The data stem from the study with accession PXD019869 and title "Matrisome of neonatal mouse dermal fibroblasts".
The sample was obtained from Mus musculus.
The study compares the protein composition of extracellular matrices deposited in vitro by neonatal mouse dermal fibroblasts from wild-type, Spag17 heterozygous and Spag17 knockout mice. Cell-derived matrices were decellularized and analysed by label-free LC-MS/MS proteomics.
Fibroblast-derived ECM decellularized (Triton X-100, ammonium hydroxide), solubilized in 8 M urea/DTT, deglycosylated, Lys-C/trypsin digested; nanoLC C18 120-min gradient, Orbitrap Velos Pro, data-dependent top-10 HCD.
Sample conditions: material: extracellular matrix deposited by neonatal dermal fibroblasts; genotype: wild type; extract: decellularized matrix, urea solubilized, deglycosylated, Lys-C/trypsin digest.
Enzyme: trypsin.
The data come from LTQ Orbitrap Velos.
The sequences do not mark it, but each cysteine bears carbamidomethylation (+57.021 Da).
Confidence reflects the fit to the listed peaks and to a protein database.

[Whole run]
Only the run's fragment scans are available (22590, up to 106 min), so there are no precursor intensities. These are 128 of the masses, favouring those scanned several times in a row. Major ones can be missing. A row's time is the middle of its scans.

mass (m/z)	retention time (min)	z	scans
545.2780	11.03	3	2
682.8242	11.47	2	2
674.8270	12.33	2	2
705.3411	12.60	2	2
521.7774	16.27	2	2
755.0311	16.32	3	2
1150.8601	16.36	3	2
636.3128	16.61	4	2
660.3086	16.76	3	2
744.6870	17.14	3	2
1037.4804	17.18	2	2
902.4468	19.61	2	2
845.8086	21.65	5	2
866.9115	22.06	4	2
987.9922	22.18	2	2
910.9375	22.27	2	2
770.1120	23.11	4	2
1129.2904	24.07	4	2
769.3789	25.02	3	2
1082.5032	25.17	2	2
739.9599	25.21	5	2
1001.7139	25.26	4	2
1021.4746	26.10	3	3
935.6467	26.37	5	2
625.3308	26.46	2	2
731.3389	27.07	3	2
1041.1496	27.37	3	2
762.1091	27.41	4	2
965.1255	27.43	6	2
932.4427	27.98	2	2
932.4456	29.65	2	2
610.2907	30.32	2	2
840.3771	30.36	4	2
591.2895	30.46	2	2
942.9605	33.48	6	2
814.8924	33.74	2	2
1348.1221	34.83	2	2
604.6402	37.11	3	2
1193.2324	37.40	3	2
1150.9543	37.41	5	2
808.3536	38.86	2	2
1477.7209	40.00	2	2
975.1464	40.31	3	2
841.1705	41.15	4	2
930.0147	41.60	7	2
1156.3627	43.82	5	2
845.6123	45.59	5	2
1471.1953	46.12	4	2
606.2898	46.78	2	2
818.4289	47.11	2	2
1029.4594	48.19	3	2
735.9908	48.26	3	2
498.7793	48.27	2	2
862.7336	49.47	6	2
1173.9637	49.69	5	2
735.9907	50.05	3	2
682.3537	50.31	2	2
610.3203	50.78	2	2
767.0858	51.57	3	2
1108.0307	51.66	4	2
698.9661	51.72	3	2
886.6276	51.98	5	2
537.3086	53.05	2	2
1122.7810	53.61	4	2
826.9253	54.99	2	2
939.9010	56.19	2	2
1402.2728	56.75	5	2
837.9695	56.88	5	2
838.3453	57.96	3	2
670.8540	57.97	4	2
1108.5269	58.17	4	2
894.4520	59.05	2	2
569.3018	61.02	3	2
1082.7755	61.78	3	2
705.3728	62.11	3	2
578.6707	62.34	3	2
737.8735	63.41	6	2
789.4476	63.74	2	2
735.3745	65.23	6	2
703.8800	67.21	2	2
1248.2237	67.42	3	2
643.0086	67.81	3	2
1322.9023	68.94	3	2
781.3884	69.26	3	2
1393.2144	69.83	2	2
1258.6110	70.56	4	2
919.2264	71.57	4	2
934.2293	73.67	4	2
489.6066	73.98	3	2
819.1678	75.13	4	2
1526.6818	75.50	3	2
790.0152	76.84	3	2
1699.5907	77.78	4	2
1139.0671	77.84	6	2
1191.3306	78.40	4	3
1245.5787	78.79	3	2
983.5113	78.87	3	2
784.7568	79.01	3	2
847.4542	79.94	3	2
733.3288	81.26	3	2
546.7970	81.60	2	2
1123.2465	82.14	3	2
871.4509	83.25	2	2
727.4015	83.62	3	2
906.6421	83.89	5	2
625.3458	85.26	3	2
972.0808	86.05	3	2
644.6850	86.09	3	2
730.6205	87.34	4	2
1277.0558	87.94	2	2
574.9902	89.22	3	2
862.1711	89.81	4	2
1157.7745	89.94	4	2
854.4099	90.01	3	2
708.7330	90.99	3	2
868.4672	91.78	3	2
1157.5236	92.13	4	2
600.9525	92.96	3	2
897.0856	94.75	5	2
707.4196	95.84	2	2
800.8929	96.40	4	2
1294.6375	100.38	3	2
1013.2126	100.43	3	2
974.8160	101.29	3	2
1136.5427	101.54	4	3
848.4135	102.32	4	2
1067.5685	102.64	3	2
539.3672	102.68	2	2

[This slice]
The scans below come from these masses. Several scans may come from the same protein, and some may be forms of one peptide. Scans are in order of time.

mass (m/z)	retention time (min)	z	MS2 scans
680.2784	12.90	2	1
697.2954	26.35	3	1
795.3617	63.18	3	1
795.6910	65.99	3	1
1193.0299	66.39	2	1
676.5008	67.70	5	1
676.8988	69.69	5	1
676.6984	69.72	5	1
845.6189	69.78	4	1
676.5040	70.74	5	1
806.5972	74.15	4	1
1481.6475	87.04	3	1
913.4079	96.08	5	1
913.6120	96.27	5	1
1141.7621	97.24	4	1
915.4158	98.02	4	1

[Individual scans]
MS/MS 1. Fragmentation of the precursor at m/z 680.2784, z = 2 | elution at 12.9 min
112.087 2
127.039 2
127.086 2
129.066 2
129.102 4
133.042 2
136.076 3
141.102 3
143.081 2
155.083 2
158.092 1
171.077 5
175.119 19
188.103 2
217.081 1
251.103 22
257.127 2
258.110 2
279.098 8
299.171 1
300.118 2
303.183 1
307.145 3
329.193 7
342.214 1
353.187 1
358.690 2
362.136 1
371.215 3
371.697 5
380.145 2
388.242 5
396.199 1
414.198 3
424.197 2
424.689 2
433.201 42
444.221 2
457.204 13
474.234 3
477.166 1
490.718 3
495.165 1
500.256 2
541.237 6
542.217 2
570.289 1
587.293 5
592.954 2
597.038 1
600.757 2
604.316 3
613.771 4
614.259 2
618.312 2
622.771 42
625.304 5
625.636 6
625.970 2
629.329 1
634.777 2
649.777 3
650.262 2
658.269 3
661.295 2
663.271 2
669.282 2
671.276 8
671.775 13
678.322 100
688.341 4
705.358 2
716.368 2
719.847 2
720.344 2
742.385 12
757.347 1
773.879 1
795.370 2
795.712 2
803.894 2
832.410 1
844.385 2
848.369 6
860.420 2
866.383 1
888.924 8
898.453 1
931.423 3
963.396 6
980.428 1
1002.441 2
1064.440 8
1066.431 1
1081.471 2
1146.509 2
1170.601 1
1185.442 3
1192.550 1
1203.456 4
Shortlist:
* N[+0.9840]YTDCTSEGRR (prob. 99%)
Fragment assignments: 112.087 -> immonium R-NH3, 133.042 -> immonium C(cam), 136.076 -> immonium Y, 158.092 -> y1-NH3, 175.119 -> y1, 217.081 -> internal TD, 251.103 -> a2, 279.098 -> b2, 353.187 -> y6++, 362.136 -> b3-H2O, 371.215 -> y3-NH3, 380.145 -> b3, 388.242 -> y3, 424.197 -> y7-H2O++, 424.689 -> y7-NH3++, 433.201 -> y7++, 477.166 -> b4-H2O, 490.718 -> y8++, 500.256 -> y4-NH3, 541.237 -> y9++, 587.293 -> y5-NH3, 604.316 -> y5, 613.771 -> y10-H2O++, 614.259 -> y10-NH3++, 622.771 -> y10++, 671.276 -> precursor-H2O++, 671.775 -> precursor-NH3++, 688.341 -> y6-NH3, 705.358 -> y6, 848.369 -> y7-NH3, 963.396 -> y8-NH3, 980.428 -> y8, 1064.440 -> y9-NH3, 1081.471 -> y9, 1185.442 -> b10

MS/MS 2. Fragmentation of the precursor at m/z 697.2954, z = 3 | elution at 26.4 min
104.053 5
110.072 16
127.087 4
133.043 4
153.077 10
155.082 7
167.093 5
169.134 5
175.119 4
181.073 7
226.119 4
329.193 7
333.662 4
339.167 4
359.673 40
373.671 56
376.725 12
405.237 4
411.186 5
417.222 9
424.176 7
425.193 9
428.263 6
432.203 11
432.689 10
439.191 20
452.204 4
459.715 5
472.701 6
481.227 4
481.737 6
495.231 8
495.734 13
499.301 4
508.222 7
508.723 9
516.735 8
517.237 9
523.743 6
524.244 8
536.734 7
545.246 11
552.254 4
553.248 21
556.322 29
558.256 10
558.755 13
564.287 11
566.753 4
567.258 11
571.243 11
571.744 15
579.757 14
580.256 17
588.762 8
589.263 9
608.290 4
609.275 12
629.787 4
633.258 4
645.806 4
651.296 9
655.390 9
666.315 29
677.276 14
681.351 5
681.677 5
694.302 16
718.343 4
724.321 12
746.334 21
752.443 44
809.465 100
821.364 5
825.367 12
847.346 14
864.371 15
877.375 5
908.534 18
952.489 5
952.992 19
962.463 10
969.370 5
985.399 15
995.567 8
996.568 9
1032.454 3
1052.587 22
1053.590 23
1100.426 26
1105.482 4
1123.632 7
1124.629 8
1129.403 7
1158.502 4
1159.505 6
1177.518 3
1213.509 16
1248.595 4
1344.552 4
Shortlist:
* RHEEGHMLN[+0.9840]CTCFGQGR (prob. 99%)
Fragment assignments: 104.053 -> immonium M, 110.072 -> immonium H, 133.043 -> immonium C(cam), 175.119 -> y1, 373.671 -> b6++, 417.222 -> y4, 439.191 -> b7++, 495.734 -> b8++, 552.254 -> b4, 553.248 -> b9++, 564.287 -> y5, 609.275 -> b5, 633.258 -> b10++, 718.343 -> a6, 724.321 -> y6, 746.334 -> b6, 825.367 -> y7, 877.375 -> b7, 985.399 -> y8, 1100.426 -> y9, 1105.482 -> b9, 1213.509 -> y10, 1344.552 -> y11

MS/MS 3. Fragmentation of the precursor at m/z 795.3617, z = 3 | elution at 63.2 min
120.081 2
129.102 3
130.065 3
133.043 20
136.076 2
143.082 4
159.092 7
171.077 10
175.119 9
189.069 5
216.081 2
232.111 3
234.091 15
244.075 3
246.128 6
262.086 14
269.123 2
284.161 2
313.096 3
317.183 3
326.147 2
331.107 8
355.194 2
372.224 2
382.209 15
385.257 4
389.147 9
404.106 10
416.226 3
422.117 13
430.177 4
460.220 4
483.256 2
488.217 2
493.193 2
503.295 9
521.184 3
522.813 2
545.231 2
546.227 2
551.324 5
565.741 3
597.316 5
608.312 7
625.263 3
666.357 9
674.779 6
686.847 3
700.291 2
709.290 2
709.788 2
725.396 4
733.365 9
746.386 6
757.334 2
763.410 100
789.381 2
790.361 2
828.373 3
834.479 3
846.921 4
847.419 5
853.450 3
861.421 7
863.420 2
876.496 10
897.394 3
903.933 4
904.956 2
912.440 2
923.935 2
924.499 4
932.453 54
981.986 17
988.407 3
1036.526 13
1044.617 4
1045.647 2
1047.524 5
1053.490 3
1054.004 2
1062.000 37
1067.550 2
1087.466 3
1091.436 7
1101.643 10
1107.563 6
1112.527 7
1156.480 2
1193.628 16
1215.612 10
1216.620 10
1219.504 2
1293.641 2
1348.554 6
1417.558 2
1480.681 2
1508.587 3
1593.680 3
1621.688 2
Shortlist:
* CTCVGNGRGEWACIPYSQLR (prob. 99%)
Fragment assignments: 133.043 -> a1, 136.076 -> immonium Y, 159.092 -> immonium W, 175.119 -> y1, 234.091 -> a2, 244.075 -> b2-H2O, 262.086 -> b2, 382.209 -> y6++, 404.106 -> b3-H2O, 422.117 -> b3, 493.193 -> a4, 503.295 -> y4, 521.184 -> b4, 546.227 -> b10++, 666.357 -> y5, 674.779 -> b12++, 746.386 -> y6-NH3, 763.410 -> y6, 846.921 -> y14++, 847.419 -> y14++ iso1, 876.496 -> y7, 903.933 -> y15++, 923.935 -> y16-NH3++, 932.453 -> y16++, 981.986 -> y17++, 1036.526 -> y8, 1053.490 -> y18-NH3++, 1062.000 -> y18++, 1091.436 -> b10, 1107.563 -> y9, 1112.527 -> y19++, 1293.641 -> y10, 1348.554 -> b12, 1508.587 -> b13

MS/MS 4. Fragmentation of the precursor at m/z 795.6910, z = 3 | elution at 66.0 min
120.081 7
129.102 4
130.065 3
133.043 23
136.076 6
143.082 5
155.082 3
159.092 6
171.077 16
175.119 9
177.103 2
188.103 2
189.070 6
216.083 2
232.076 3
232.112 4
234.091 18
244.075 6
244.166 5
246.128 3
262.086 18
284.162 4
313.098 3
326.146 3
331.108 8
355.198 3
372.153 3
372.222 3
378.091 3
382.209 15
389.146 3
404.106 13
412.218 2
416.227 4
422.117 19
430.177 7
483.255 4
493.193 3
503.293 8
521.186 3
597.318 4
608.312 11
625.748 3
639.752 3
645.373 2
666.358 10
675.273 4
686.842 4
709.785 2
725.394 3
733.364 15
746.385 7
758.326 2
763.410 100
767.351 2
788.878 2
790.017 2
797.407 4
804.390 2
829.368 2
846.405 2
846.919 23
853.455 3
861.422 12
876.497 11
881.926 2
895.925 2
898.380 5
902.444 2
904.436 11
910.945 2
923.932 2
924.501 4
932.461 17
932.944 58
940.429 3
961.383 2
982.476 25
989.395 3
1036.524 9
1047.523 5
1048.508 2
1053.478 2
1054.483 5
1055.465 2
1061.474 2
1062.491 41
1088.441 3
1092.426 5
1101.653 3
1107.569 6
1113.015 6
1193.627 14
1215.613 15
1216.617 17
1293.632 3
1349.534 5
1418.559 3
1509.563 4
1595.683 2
Compared with scan 3, this peptide measures about 0.99 Da heavier. Recurring here: scan 3's y5, y6, y6++, y7, y8, y9, y10 and y14++. Moved by the same mass, divided by the ion's charge: scan 3's b10 to 1092.426, b12 to 1349.534, b12++ to 675.273, b13 to 1509.563, y15++ to 904.436.
Shortlist:
* CTCVGN[+0.9840]GRGEWACIPYSQLR (prob. 99%)
Fragment assignments: 133.043 -> a1, 136.076 -> immonium Y, 159.092 -> immonium W, 175.119 -> y1, 232.076 -> internal AC, 234.091 -> a2, 244.075 -> b2-H2O, 262.086 -> b2, 382.209 -> y6++, 404.106 -> b3-H2O, 422.117 -> b3, 493.193 -> a4, 503.293 -> y4, 521.186 -> b4, 639.752 -> b11++, 666.358 -> y5, 675.273 -> b12++, 746.385 -> y6-NH3, 763.410 -> y6, 790.017 -> precursor-NH3+++, 846.919 -> y14++, 876.497 -> y7, 895.925 -> y15-NH3++, 904.436 -> y15++, 923.932 -> y16-H2O++, 932.944 -> y16++, 982.476 -> y17++, 1036.524 -> y8, 1053.478 -> y18-H2O++, 1062.491 -> y18++, 1092.426 -> b10, 1107.569 -> y9, 1113.015 -> y19++, 1293.632 -> y10, 1349.534 -> b12, 1509.563 -> b13

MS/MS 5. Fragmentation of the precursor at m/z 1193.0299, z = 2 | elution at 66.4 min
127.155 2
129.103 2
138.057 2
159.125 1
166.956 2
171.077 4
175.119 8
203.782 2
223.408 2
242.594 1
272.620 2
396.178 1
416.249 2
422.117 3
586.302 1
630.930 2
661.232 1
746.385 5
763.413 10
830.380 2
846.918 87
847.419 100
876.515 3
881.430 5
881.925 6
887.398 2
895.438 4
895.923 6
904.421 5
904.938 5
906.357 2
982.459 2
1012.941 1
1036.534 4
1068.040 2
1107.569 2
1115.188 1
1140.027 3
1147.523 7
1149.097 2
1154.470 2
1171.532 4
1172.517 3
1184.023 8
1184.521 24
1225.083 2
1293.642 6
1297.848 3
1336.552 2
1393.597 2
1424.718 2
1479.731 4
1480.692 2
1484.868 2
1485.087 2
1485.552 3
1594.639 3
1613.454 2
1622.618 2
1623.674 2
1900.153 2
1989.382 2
Same neutral mass as scan 4, at another charge and at about the same time. The peaks in common include scan 4's y1, y6, y8, y9, y10, y14++, y15++ and y17++.
Shortlist:
* CTCVGN[+0.9840]GRGEWACIPYSQLR (prob. 90%)
Fragment assignments: 175.119 -> y1, 422.117 -> b3, 746.385 -> y6-NH3, 763.413 -> y6, 846.918 -> y14++, 847.419 -> y14++ iso1, 895.438 -> y15-H2O++, 895.923 -> y15-NH3++, 904.421 -> y15++, 906.357 -> b8, 982.459 -> y17++, 1036.534 -> y8, 1107.569 -> y9, 1184.023 -> precursor-H2O++, 1184.521 -> precursor-NH3++, 1293.642 -> y10, 1479.731 -> y12

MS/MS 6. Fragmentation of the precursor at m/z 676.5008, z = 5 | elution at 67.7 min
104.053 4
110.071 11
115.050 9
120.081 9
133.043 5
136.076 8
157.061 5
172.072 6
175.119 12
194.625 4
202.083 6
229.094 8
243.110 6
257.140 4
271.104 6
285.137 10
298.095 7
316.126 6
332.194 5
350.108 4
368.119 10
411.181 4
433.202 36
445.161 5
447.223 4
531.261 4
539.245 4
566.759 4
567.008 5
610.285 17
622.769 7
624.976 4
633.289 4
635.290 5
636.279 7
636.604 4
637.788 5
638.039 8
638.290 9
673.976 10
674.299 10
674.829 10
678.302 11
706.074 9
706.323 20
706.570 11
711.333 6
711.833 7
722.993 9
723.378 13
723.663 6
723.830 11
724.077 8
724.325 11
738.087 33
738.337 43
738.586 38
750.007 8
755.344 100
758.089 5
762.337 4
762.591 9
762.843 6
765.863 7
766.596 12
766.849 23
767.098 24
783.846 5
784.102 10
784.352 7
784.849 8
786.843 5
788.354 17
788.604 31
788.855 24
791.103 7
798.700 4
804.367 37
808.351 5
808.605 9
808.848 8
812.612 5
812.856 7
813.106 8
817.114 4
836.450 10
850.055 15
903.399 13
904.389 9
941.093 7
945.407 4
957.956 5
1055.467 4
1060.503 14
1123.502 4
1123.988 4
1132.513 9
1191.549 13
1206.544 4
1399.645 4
Shortlist:
* GGNSNGALCHFPFLYNNRN[+0.9840]YTDCTSEGRR (prob. 45%)
* GGNSNGALCHFPFLYNN[+0.9840]RNYTDCTSEGRR (prob. 20%)
* GGNSNGALCHFPFLYN[+0.9840]NRNYTDCTSEGRR (prob. 15%)
* GGNSN[+0.9840]GALCHFPFLYNNRNYTDCTSEGRR (prob. 15%)
The peaks do not settle the modification site.
Fragment assignments (best match): 110.071 -> immonium H, 115.050 -> b2, 120.081 -> immonium F, 133.043 -> immonium C(cam), 136.076 -> immonium Y, 175.119 -> y1, 194.625 -> y3++, 229.094 -> b3, 243.110 -> internal NGA, 316.126 -> b4, 411.181 -> internal LCH, 433.202 -> y7++, 622.769 -> y10++, 636.279 -> y15+++, 673.976 -> b18+++, 722.993 -> y17+++, 755.344 -> y18+++, 804.367 -> y19+++, 850.055 -> y20+++, 903.399 -> y21+++, 941.093 -> y22+++, 1123.502 -> y18-H2O++, 1132.513 -> y18++

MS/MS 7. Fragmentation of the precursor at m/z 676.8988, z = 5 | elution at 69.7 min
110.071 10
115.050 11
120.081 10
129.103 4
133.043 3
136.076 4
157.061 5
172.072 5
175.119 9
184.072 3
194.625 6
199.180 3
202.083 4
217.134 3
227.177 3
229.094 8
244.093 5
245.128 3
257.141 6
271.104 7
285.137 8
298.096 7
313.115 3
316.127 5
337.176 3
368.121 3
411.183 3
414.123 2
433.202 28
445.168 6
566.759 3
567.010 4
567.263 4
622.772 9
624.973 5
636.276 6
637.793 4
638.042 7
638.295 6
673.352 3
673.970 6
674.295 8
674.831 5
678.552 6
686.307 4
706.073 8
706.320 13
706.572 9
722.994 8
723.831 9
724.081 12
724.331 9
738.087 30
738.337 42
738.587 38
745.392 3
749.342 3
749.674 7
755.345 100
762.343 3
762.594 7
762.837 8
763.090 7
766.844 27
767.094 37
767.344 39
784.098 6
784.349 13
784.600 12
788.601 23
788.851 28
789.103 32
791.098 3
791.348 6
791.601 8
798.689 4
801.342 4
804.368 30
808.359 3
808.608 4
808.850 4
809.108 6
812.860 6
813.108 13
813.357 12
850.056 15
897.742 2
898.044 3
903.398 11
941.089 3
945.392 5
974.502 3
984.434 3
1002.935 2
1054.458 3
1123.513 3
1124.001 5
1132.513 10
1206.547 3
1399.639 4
Shortlist:
* GGNSNGALCHFPFLYNNRN[+0.9840]YTDCTSEGRR at M+2 (prob. 35%)
* GGNSNGALCHFPFLYNN[+0.9840]RNYTDCTSEGRR at M+2 (prob. 15%)
* GGNSN[+0.9840]GALCHFPFLYNNRNYTDCTSEGRR at M+2 (prob. 10%)
* GGNSNGALCHFPFLYN[+0.9840]NRNYTDCTSEGRR at M+2 (prob. 10%)
* another sequence or form (prob. 30%)
Fragment assignments (best match): 110.071 -> immonium H, 115.050 -> b2, 120.081 -> immonium F, 133.043 -> immonium C(cam), 136.076 -> immonium Y, 175.119 -> y1, 194.625 -> y3++, 229.094 -> b3, 316.127 -> b4, 411.183 -> internal LCH, 433.202 -> y7++, 445.168 -> internal CHF, 622.772 -> y10++, 636.276 -> y15+++, 722.994 -> y17+++, 755.345 -> y18+++, 804.368 -> y19+++, 850.056 -> y20+++, 903.398 -> y21+++, 941.089 -> y22+++, 945.392 -> y15-NH3++, 1123.513 -> y18-H2O++, 1124.001 -> y18-NH3++, 1132.513 -> y18++

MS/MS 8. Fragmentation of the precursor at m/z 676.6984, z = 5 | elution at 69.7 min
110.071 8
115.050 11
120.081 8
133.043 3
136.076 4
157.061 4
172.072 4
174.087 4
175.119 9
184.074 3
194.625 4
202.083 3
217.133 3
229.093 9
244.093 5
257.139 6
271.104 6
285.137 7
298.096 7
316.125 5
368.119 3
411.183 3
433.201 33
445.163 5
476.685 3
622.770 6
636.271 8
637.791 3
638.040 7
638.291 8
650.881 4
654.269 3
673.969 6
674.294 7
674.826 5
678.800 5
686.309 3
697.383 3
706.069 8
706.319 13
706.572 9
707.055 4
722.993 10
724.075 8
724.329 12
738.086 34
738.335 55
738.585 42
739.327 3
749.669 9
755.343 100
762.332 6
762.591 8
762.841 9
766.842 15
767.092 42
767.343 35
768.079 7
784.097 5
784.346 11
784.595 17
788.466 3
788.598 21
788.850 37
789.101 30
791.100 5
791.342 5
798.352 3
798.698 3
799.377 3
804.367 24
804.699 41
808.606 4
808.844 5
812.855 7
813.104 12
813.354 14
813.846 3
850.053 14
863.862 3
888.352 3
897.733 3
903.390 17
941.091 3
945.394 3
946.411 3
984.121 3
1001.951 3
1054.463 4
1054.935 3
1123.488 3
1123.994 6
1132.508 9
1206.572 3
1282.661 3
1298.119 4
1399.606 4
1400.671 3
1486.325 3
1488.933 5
Relative to scan 1, this peptide measures about 2019.91 Da heavier. Shared peaks include that scan's y1, y7++ and y10++.
Shortlist:
* GGNSN[+0.9840]GALCHFPFLYNNRN[+0.9840]YTDCTSEGRR (prob. 55%)
* GGNSN[+0.9840]GALCHFPFLYNN[+0.9840]RNYTDCTSEGRR (prob. 20%)
* GGNSN[+0.9840]GALCHFPFLYN[+0.9840]NRNYTDCTSEGRR (prob. 15%)
The peaks do not settle the modification site.
Fragment assignments (best match): 110.071 -> immonium H, 115.050 -> b2, 120.081 -> immonium F, 133.043 -> immonium C(cam), 136.076 -> immonium Y, 175.119 -> y1, 194.625 -> y3++, 229.093 -> b3, 244.093 -> internal N[+0.9840]GA, 316.125 -> b4, 411.183 -> internal LCH, 433.201 -> y7++, 445.163 -> internal CHF, 476.685 -> b10-NH3++, 622.770 -> y10++, 636.271 -> y15+++, 673.969 -> y16+++, 722.993 -> y17+++, 755.343 -> y18+++, 804.367 -> y19+++, 804.699 -> y19+++ iso1, 850.053 -> y20+++, 863.862 -> y14-NH3++, 903.390 -> y21+++, 941.091 -> y22+++, 945.394 -> y15-NH3++, 1001.951 -> b18-H2O++, 1123.994 -> y18-NH3++, 1132.508 -> y18++

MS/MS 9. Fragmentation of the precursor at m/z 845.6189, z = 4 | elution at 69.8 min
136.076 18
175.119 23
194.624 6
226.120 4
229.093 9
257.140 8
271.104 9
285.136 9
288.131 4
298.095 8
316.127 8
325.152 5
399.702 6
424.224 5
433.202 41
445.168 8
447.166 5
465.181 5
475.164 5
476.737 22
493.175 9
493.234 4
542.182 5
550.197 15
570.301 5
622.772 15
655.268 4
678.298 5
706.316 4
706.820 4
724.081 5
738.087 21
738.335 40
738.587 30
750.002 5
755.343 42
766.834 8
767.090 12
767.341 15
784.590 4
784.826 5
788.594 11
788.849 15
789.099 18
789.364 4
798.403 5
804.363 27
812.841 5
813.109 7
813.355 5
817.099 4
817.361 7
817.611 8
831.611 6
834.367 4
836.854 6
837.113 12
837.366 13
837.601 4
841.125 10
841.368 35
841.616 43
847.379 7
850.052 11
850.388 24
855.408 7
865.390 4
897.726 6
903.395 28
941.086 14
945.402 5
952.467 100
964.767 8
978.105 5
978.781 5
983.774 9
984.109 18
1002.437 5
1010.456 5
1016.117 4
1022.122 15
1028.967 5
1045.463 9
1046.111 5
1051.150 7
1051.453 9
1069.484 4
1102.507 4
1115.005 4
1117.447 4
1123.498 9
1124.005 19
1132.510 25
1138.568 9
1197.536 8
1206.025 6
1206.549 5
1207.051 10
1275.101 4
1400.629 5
Relative to scan 1, this peptide measures about 2019.90 Da heavier. The peaks in common include that scan's y1, y7++ and y10++.
Shortlist:
* GGNSN[+0.9840]GALCHFPFLYNNRN[+0.9840]YTDCTSEGRR (prob. 70%)
* GGNSN[+0.9840]GALCHFPFLYNN[+0.9840]RNYTDCTSEGRR (prob. 15%)
* GGNSN[+0.9840]GALCHFPFLYN[+0.9840]NRNYTDCTSEGRR (prob. 10%)
The peaks do not settle the modification site.
Fragment assignments (best match): 136.076 -> immonium Y, 175.119 -> y1, 194.624 -> y3++, 229.093 -> b3, 288.131 -> a4, 316.127 -> b4, 424.224 -> internal FLY, 433.202 -> y7++, 445.168 -> internal CHF, 542.182 -> b7-NH3, 622.772 -> y10++, 655.268 -> b8-NH3, 755.343 -> y18+++, 788.594 -> y26++++, 788.849 -> y26++++ iso1, 789.099 -> y26++++ iso2, 804.363 -> y19+++, 841.125 -> precursor-H2O++++, 841.368 -> precursor-NH3++++, 841.616 -> precursor-NH3++++ iso1, 847.379 -> y7-H2O, 850.052 -> y20+++, 850.388 -> y20+++ iso1, 865.390 -> y7, 903.395 -> y21+++, 941.086 -> y22+++, 945.402 -> y15-NH3++, 964.767 -> y23+++, 983.774 -> y24+++, 984.109 -> y24+++ iso1, 1002.437 -> b18-NH3++, 1010.456 -> y16++, 1022.122 -> y25+++, 1123.498 -> y18-H2O++, 1124.005 -> y18-NH3++, 1132.510 -> y18++, 1197.536 -> y19-NH3++, 1206.025 -> y19++

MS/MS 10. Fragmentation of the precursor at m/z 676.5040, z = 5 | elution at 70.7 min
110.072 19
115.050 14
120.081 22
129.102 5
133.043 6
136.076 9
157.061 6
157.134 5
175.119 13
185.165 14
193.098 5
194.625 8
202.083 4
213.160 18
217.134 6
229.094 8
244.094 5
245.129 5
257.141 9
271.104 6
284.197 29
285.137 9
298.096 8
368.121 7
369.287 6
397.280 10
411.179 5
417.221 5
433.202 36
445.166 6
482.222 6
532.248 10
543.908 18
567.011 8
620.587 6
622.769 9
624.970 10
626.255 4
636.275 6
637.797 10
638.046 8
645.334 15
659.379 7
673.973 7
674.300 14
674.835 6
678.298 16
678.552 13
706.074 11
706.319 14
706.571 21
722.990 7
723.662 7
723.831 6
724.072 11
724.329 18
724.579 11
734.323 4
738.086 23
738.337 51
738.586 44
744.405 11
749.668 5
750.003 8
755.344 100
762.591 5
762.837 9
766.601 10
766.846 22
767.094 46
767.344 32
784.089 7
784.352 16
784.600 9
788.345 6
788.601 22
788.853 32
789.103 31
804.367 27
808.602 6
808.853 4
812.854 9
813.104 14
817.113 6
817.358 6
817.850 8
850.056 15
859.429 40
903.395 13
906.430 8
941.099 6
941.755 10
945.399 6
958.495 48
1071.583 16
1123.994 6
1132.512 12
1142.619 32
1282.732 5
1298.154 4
Shortlist:
* GGNSNGALCHFPFLYNNRN[+0.9840]YTDCTSEGRR (prob. 35%)
* GGNSNGALCHFPFLYNN[+0.9840]RNYTDCTSEGRR (prob. 15%)
* GGNSNGALCHFPFLYNNRNYTDCTSEGRR at M+1 (prob. 15%)
* GGNSN[+0.9840]GALCHFPFLYNNRNYTDCTSEGRR (prob. 15%)
* another sequence or form (prob. 20%)
Fragment assignments (best match): 110.072 -> immonium H, 115.050 -> b2, 120.081 -> immonium F, 133.043 -> immonium C(cam), 136.076 -> immonium Y, 175.119 -> y1, 194.625 -> y3++, 229.094 -> b3, 411.179 -> internal LCH, 433.202 -> y7++, 445.166 -> internal CHF, 482.222 -> internal ALCH, 543.908 -> y13+++, 622.769 -> y10++, 636.275 -> y15+++, 673.973 -> b18+++, 722.990 -> y17+++, 755.344 -> y18+++, 804.367 -> y19+++, 850.056 -> y20+++, 903.395 -> y21+++, 941.099 -> y22+++, 945.399 -> y15-NH3++, 1123.994 -> y18-NH3++, 1132.512 -> y18++

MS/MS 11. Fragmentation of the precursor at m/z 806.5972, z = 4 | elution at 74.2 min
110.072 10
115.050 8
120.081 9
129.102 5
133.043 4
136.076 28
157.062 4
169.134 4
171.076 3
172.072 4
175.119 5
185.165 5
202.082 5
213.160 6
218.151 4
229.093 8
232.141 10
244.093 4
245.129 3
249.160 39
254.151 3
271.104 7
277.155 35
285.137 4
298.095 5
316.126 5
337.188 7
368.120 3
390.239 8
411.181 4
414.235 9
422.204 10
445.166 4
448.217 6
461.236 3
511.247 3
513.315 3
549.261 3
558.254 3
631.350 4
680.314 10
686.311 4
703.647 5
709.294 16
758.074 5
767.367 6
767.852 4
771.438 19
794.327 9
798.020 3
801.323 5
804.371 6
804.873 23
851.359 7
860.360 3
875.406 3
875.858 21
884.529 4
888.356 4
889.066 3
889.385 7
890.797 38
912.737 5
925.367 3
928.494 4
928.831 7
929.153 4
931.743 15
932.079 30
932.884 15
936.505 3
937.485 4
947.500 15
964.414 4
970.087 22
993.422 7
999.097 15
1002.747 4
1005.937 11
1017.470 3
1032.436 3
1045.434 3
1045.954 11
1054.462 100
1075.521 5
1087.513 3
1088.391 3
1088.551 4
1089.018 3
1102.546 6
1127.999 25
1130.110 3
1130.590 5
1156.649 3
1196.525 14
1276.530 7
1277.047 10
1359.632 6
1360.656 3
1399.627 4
Shortlist:
* GGNSN[+0.9840]GALCHFPFLYNNRN[+0.9840]YTDCTSEGR (prob. 45%)
* GGNSN[+0.9840]GALCHFPFLYNN[+0.9840]RNYTDCTSEGR (prob. 30%)
* GGNSN[+0.9840]GALCHFPFLYN[+0.9840]NRNYTDCTSEGR (prob. 15%)
* GGNSNGALCHFPFLYN[+0.9840]NRNYTDCTSEGR at M+1 (prob. 5%)
Fragment assignments (best match): 110.072 -> immonium H, 115.050 -> b2, 120.081 -> immonium F, 133.043 -> immonium C(cam), 136.076 -> immonium Y, 172.072 -> internal GN, 175.119 -> y1, 202.082 -> internal NS, 229.093 -> b3, 232.141 -> y2, 244.093 -> internal N[+0.9840]GA, 245.129 -> internal FP, 249.160 -> internal LY-CO, 277.155 -> internal LY, 285.137 -> internal HF, 298.095 -> internal CH, 316.126 -> b4, 411.181 -> internal LCH, 445.166 -> internal CHF, 448.217 -> y4, 549.261 -> y5, 558.254 -> internal LCHF, 709.294 -> y6, 794.327 -> y13++, 798.020 -> y19+++, 851.359 -> y20+++, 875.858 -> y14++, 889.066 -> y21+++, 912.737 -> y22+++, 925.367 -> y8, 931.743 -> y23+++, 932.079 -> y23+++ iso1, 970.087 -> y24+++, 999.097 -> y25+++, 1005.937 -> y16++, 1045.954 -> y17-NH3++, 1054.462 -> y17++, 1127.999 -> y18++, 1196.525 -> y19++, 1276.530 -> y20++

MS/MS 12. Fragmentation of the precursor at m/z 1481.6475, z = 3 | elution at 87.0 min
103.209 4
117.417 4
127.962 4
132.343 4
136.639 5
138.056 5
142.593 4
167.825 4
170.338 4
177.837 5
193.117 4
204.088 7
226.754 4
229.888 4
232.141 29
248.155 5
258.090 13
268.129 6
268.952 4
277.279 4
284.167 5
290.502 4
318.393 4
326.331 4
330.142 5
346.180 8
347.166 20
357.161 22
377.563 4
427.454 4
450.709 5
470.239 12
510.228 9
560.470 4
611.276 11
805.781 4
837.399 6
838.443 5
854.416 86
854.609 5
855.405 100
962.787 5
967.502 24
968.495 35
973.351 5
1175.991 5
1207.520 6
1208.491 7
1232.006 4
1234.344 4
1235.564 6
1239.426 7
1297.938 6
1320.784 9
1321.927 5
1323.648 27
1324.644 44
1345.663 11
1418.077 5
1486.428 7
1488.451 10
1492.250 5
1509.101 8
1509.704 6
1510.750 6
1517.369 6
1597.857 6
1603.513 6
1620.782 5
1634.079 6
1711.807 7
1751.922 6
Shortlist:
* QMLCTCLGNGVSCQETAVTQTYGGNSNGEPCVLPFTYN[+0.9840]GR at M+1 (prob. 30%)
* QMLCTCLGN[+0.9840]GVSCQETAVTQTYGGNSNGEPCVLPFTYN[+0.9840]GR (prob. 20%)
* another sequence or form (prob. 50%)
Fragment assignments (best match): 232.141 -> y2, 330.142 -> y3-NH3, 346.180 -> internal PFT, 347.166 -> y3, 357.161 -> internal PCV, 510.228 -> y4, 611.276 -> y5, 837.399 -> y7-H2O, 855.405 -> y7, 968.495 -> y8, 1324.644 -> y11, 1711.807 -> y15

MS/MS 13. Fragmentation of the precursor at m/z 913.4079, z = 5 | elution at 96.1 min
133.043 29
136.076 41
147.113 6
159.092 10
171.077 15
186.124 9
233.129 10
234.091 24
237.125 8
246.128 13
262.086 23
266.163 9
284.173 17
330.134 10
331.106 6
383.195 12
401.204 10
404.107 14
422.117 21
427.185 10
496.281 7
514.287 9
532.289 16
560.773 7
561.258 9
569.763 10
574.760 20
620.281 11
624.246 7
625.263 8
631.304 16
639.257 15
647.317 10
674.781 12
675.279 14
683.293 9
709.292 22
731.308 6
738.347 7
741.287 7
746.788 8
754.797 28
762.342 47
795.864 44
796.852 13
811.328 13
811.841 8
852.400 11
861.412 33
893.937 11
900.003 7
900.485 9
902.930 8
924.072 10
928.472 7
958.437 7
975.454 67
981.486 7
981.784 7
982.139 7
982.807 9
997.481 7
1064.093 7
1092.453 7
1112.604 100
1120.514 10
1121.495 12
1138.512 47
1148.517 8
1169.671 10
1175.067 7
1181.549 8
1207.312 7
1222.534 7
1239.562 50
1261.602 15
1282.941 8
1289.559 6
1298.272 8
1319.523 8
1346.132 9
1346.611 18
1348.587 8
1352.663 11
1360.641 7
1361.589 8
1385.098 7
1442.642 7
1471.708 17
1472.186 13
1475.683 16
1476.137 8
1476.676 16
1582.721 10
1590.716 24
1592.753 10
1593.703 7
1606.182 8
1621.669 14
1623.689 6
Compared with scan 3, the neutral mass is about 2178.94 Da heavier. Recurring here: scan 3's b2, b3 and b12++. Shifted by that mass, divided by the ion's charge: scan 3's y6++ to 1471.708 (y24++ here).
Shortlist:
* CTCVGNGRGEWACIPYSQLRDQCIVDDITYNVN[+0.9840]DTFHK (prob. 98%)
Fragment assignments: 133.043 -> a1, 136.076 -> immonium Y, 147.113 -> y1, 159.092 -> immonium W, 234.091 -> a2, 262.086 -> b2, 266.163 -> y2-H2O, 284.173 -> y2, 404.107 -> b3-H2O, 422.117 -> b3, 514.287 -> y4-H2O, 532.289 -> y4, 561.258 -> y14+++, 569.763 -> y9++, 620.281 -> y10++, 639.257 -> b11++, 647.317 -> y5, 674.781 -> b12++, 675.279 -> b12++ iso1, 754.797 -> b13++, 762.342 -> y6, 811.328 -> b14++, 861.412 -> y7, 958.437 -> y8-NH3, 975.454 -> y8, 1120.514 -> y9-H2O, 1121.495 -> y9-NH3, 1138.512 -> y9, 1222.534 -> y10-NH3, 1239.562 -> y10, 1352.663 -> y11, 1385.098 -> b23++, 1471.708 -> y24++, 1582.721 -> y13, 1606.182 -> b27++, 1621.669 -> b14

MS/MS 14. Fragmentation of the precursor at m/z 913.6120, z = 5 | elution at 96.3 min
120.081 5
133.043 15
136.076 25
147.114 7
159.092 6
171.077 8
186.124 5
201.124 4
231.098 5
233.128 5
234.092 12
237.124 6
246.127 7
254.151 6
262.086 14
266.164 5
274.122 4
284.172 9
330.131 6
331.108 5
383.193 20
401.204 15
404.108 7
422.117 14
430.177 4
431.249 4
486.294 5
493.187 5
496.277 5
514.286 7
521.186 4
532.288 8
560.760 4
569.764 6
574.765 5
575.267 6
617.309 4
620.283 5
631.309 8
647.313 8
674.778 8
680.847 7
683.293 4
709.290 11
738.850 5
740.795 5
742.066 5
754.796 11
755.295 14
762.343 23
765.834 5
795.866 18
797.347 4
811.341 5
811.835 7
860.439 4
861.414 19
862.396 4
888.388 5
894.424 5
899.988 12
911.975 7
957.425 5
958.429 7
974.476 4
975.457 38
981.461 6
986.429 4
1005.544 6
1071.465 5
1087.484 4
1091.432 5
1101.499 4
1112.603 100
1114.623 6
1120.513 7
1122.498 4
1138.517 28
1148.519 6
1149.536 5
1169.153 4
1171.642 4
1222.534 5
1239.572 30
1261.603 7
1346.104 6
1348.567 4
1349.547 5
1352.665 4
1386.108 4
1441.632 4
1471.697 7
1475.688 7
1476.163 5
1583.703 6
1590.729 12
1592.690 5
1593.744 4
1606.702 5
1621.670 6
Shortlist:
* CTCVGNGRGEWACIPYSQLRDQCIVDDITYNVN[+0.9840]DTFHK at M+1 (prob. 85%)
* another sequence or form (prob. 15%)
Fragment assignments: 120.081 -> immonium F, 133.043 -> a1, 136.076 -> immonium Y, 147.114 -> y1, 159.092 -> immonium W, 234.092 -> a2, 246.127 -> internal CI-CO, 262.086 -> b2, 266.164 -> y2-H2O, 274.122 -> internal CI, 284.172 -> y2, 330.131 -> internal VDD, 404.108 -> b3-H2O, 422.117 -> b3, 493.187 -> a4, 514.286 -> y4-H2O, 521.186 -> b4, 532.288 -> y4, 560.760 -> y9-H2O++, 569.764 -> y9++, 620.283 -> y10++, 647.313 -> y5, 674.778 -> b12++, 754.796 -> b13++, 755.295 -> b13++ iso1, 762.343 -> y6, 811.341 -> b14++, 861.414 -> y7, 958.429 -> y8-NH3, 975.457 -> y8, 981.461 -> y24+++, 1091.432 -> b10, 1120.513 -> y9-H2O, 1138.517 -> y9, 1222.534 -> y10-NH3, 1239.572 -> y10, 1348.567 -> b12, 1352.665 -> y11, 1441.632 -> b24++, 1471.697 -> y24++, 1621.670 -> b14

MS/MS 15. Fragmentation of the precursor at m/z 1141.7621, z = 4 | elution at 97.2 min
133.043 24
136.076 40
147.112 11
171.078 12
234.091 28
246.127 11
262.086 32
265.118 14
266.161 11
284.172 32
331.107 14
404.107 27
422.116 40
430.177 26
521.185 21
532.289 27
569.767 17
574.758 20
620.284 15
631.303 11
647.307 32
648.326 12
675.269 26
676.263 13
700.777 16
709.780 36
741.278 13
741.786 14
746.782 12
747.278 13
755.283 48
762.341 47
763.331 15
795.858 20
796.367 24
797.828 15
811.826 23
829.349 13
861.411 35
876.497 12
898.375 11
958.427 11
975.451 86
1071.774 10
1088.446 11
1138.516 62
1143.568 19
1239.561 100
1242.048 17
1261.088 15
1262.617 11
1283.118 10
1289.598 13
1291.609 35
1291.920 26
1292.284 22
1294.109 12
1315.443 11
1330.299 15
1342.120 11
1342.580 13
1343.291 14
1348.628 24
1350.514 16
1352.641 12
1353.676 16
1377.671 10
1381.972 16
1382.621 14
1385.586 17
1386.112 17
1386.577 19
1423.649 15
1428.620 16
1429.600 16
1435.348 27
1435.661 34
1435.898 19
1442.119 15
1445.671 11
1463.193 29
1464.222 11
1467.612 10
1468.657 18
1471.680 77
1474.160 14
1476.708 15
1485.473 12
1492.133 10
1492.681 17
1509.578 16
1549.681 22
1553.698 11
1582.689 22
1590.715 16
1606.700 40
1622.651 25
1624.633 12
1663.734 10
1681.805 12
Relative to scan 13, this peptide measures about 1.02 Da heavier. Recurring here: scan 13's y8, y9, y9++, y10, y10++, y11, y13 and y24++. Shifted by that mass, divided by the ion's charge: scan 13's b14 to 1622.651, b14++ to 811.826, b23++ to 1385.586, b27++ to 1606.700.
Shortlist:
* CTCVGN[+0.9840]GRGEWACIPYSQLRDQCIVDDITYNVN[+0.9840]DTFHK (prob. 85%)
* another sequence or form (prob. 15%)
Fragment assignments: 133.043 -> a1, 136.076 -> immonium Y, 147.112 -> y1, 234.091 -> a2, 262.086 -> b2, 265.118 -> internal TY, 266.161 -> y2-H2O, 284.172 -> y2, 404.107 -> b3-H2O, 422.116 -> b3, 521.185 -> b4, 532.289 -> y4, 569.767 -> y9++, 620.284 -> y10++, 647.307 -> y5, 675.269 -> b12++, 746.782 -> b13-NH3++, 747.278 -> b13-NH3++ iso1, 755.283 -> b13++, 762.341 -> y6, 811.826 -> b14++, 861.411 -> y7, 958.427 -> y8-NH3, 975.451 -> y8, 1138.516 -> y9, 1239.561 -> y10, 1289.598 -> y21-NH3++, 1348.628 -> y34+++, 1352.641 -> y11, 1385.586 -> b23++, 1442.119 -> b24++, 1463.193 -> y24-NH3++, 1468.657 -> y37+++, 1471.680 -> y24++, 1509.578 -> b13, 1582.689 -> y13, 1606.700 -> b27++, 1622.651 -> b14, 1663.734 -> y14-H2O

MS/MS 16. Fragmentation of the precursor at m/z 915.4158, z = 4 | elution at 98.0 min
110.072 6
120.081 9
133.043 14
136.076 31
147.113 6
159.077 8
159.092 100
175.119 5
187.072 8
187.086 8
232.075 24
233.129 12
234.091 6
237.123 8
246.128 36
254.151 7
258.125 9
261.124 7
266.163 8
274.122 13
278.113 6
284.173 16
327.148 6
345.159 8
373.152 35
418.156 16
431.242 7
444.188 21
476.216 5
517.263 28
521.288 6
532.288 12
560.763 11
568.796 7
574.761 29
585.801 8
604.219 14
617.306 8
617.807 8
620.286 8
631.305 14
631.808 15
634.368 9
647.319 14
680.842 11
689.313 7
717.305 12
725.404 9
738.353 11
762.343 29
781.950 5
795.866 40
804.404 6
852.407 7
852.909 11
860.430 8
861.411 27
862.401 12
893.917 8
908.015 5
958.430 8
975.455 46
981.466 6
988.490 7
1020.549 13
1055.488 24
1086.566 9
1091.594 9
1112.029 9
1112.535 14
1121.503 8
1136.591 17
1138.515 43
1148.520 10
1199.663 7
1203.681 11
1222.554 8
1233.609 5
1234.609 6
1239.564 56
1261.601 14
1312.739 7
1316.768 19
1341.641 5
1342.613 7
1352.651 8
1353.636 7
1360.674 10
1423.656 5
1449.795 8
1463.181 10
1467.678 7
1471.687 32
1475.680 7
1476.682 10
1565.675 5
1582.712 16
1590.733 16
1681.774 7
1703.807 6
Against scan 13, this peptide measures about 904.37 Da lighter. The peaks in common include that scan's y7, y8, y9, y10, y10++, y11, y13 and y24++. Shifted by that mass: scan 13's b14 to 717.305 (b6 here).
Shortlist:
* GEWACIPYSQLRDQCIVDDITYNVN[+0.9840]DTFHK (prob. 99%)
Fragment assignments: 110.072 -> immonium H, 120.081 -> immonium F, 133.043 -> immonium C(cam), 136.076 -> immonium Y, 147.113 -> y1, 159.077 -> a2, 159.092 -> immonium W, 187.072 -> b2, 232.075 -> internal AC, 233.129 -> internal PY-CO, 246.128 -> internal CI-CO, 258.125 -> internal WA, 261.124 -> internal PY, 266.163 -> y2-H2O, 274.122 -> internal CI, 278.113 -> internal YN, 284.173 -> y2, 345.159 -> a3, 373.152 -> b3, 418.156 -> internal WAC, 431.242 -> y3, 444.188 -> b4, 476.216 -> internal PYSQ, 532.288 -> y4, 560.763 -> y9-H2O++, 604.219 -> b5, 620.286 -> y10++, 647.319 -> y5, 689.313 -> a6, 717.305 -> b6, 762.343 -> y6, 861.411 -> y7, 958.430 -> y8-NH3, 975.455 -> y8, 981.466 -> y24+++, 1121.503 -> y9-NH3, 1138.515 -> y9, 1222.554 -> y10-NH3, 1239.564 -> y10, 1341.641 -> y22++, 1342.613 -> b22++, 1352.651 -> y11, 1463.181 -> y24-NH3++, 1467.678 -> y12, 1471.687 -> y24++, 1565.675 -> y13-NH3, 1582.712 -> y13, 1681.774 -> y14

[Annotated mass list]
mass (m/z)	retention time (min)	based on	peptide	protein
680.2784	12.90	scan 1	N[+0.9840]YTDCTSEGRR	Fn1
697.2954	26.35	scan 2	RHEEGHMLN[+0.9840]CTCFGQGR	Fn1
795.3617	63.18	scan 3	CTCVGNGRGEWACIPYSQLR	Fn1
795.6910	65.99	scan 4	CTCVGN[+0.9840]GRGEWACIPYSQLR	Fn1
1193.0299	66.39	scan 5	CTCVGN[+0.9840]GRGEWACIPYSQLR	Fn1
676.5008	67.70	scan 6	GGNSNGALCHFPFLYNNRN[+0.9840]YTDCTSEGRR (site uncertain)	Fn1
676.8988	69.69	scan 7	GGNSNGALCHFPFLYNNRN[+0.9840]YTDCTSEGRR at M+2 (only a guess)	Fn1, if the peptide is right
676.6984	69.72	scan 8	GGNSN[+0.9840]GALCHFPFLYNNRN[+0.9840]YTDCTSEGRR (site uncertain)	Fn1
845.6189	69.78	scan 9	GGNSN[+0.9840]GALCHFPFLYNNRN[+0.9840]YTDCTSEGRR (site uncertain)	Fn1
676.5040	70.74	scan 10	GGNSNGALCHFPFLYNNRN[+0.9840]YTDCTSEGRR (modification uncertain)	Fn1
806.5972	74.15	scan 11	GGNSN[+0.9840]GALCHFPFLYNNRN[+0.9840]YTDCTSEGR (modification uncertain)	Fn1
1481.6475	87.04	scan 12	QMLCTCLGNGVSCQETAVTQTYGGNSNGEPCVLPFTYN[+0.9840]GR at M+1 (only a guess)	Fn1, if the peptide is right
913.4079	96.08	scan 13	CTCVGNGRGEWACIPYSQLRDQCIVDDITYNVN[+0.9840]DTFHK	Fn1
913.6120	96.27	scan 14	CTCVGNGRGEWACIPYSQLRDQCIVDDITYNVN[+0.9840]DTFHK at M+1	Fn1
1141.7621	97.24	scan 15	CTCVGN[+0.9840]GRGEWACIPYSQLRDQCIVDDITYNVN[+0.9840]DTFHK	Fn1
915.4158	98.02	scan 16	GEWACIPYSQLRDQCIVDDITYNVN[+0.9840]DTFHK	Fn1

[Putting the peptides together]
- Scans 1, 2, 3, 4, 5, 6, 8, 9, 10, 11, 13, 14, 15 and 16: 7 peptides of Fibronectin (Fn1, P11276). These scans cover residues 412-440 and 496-550 of its 2477 residues. Scans 7 and 12 may belong here too.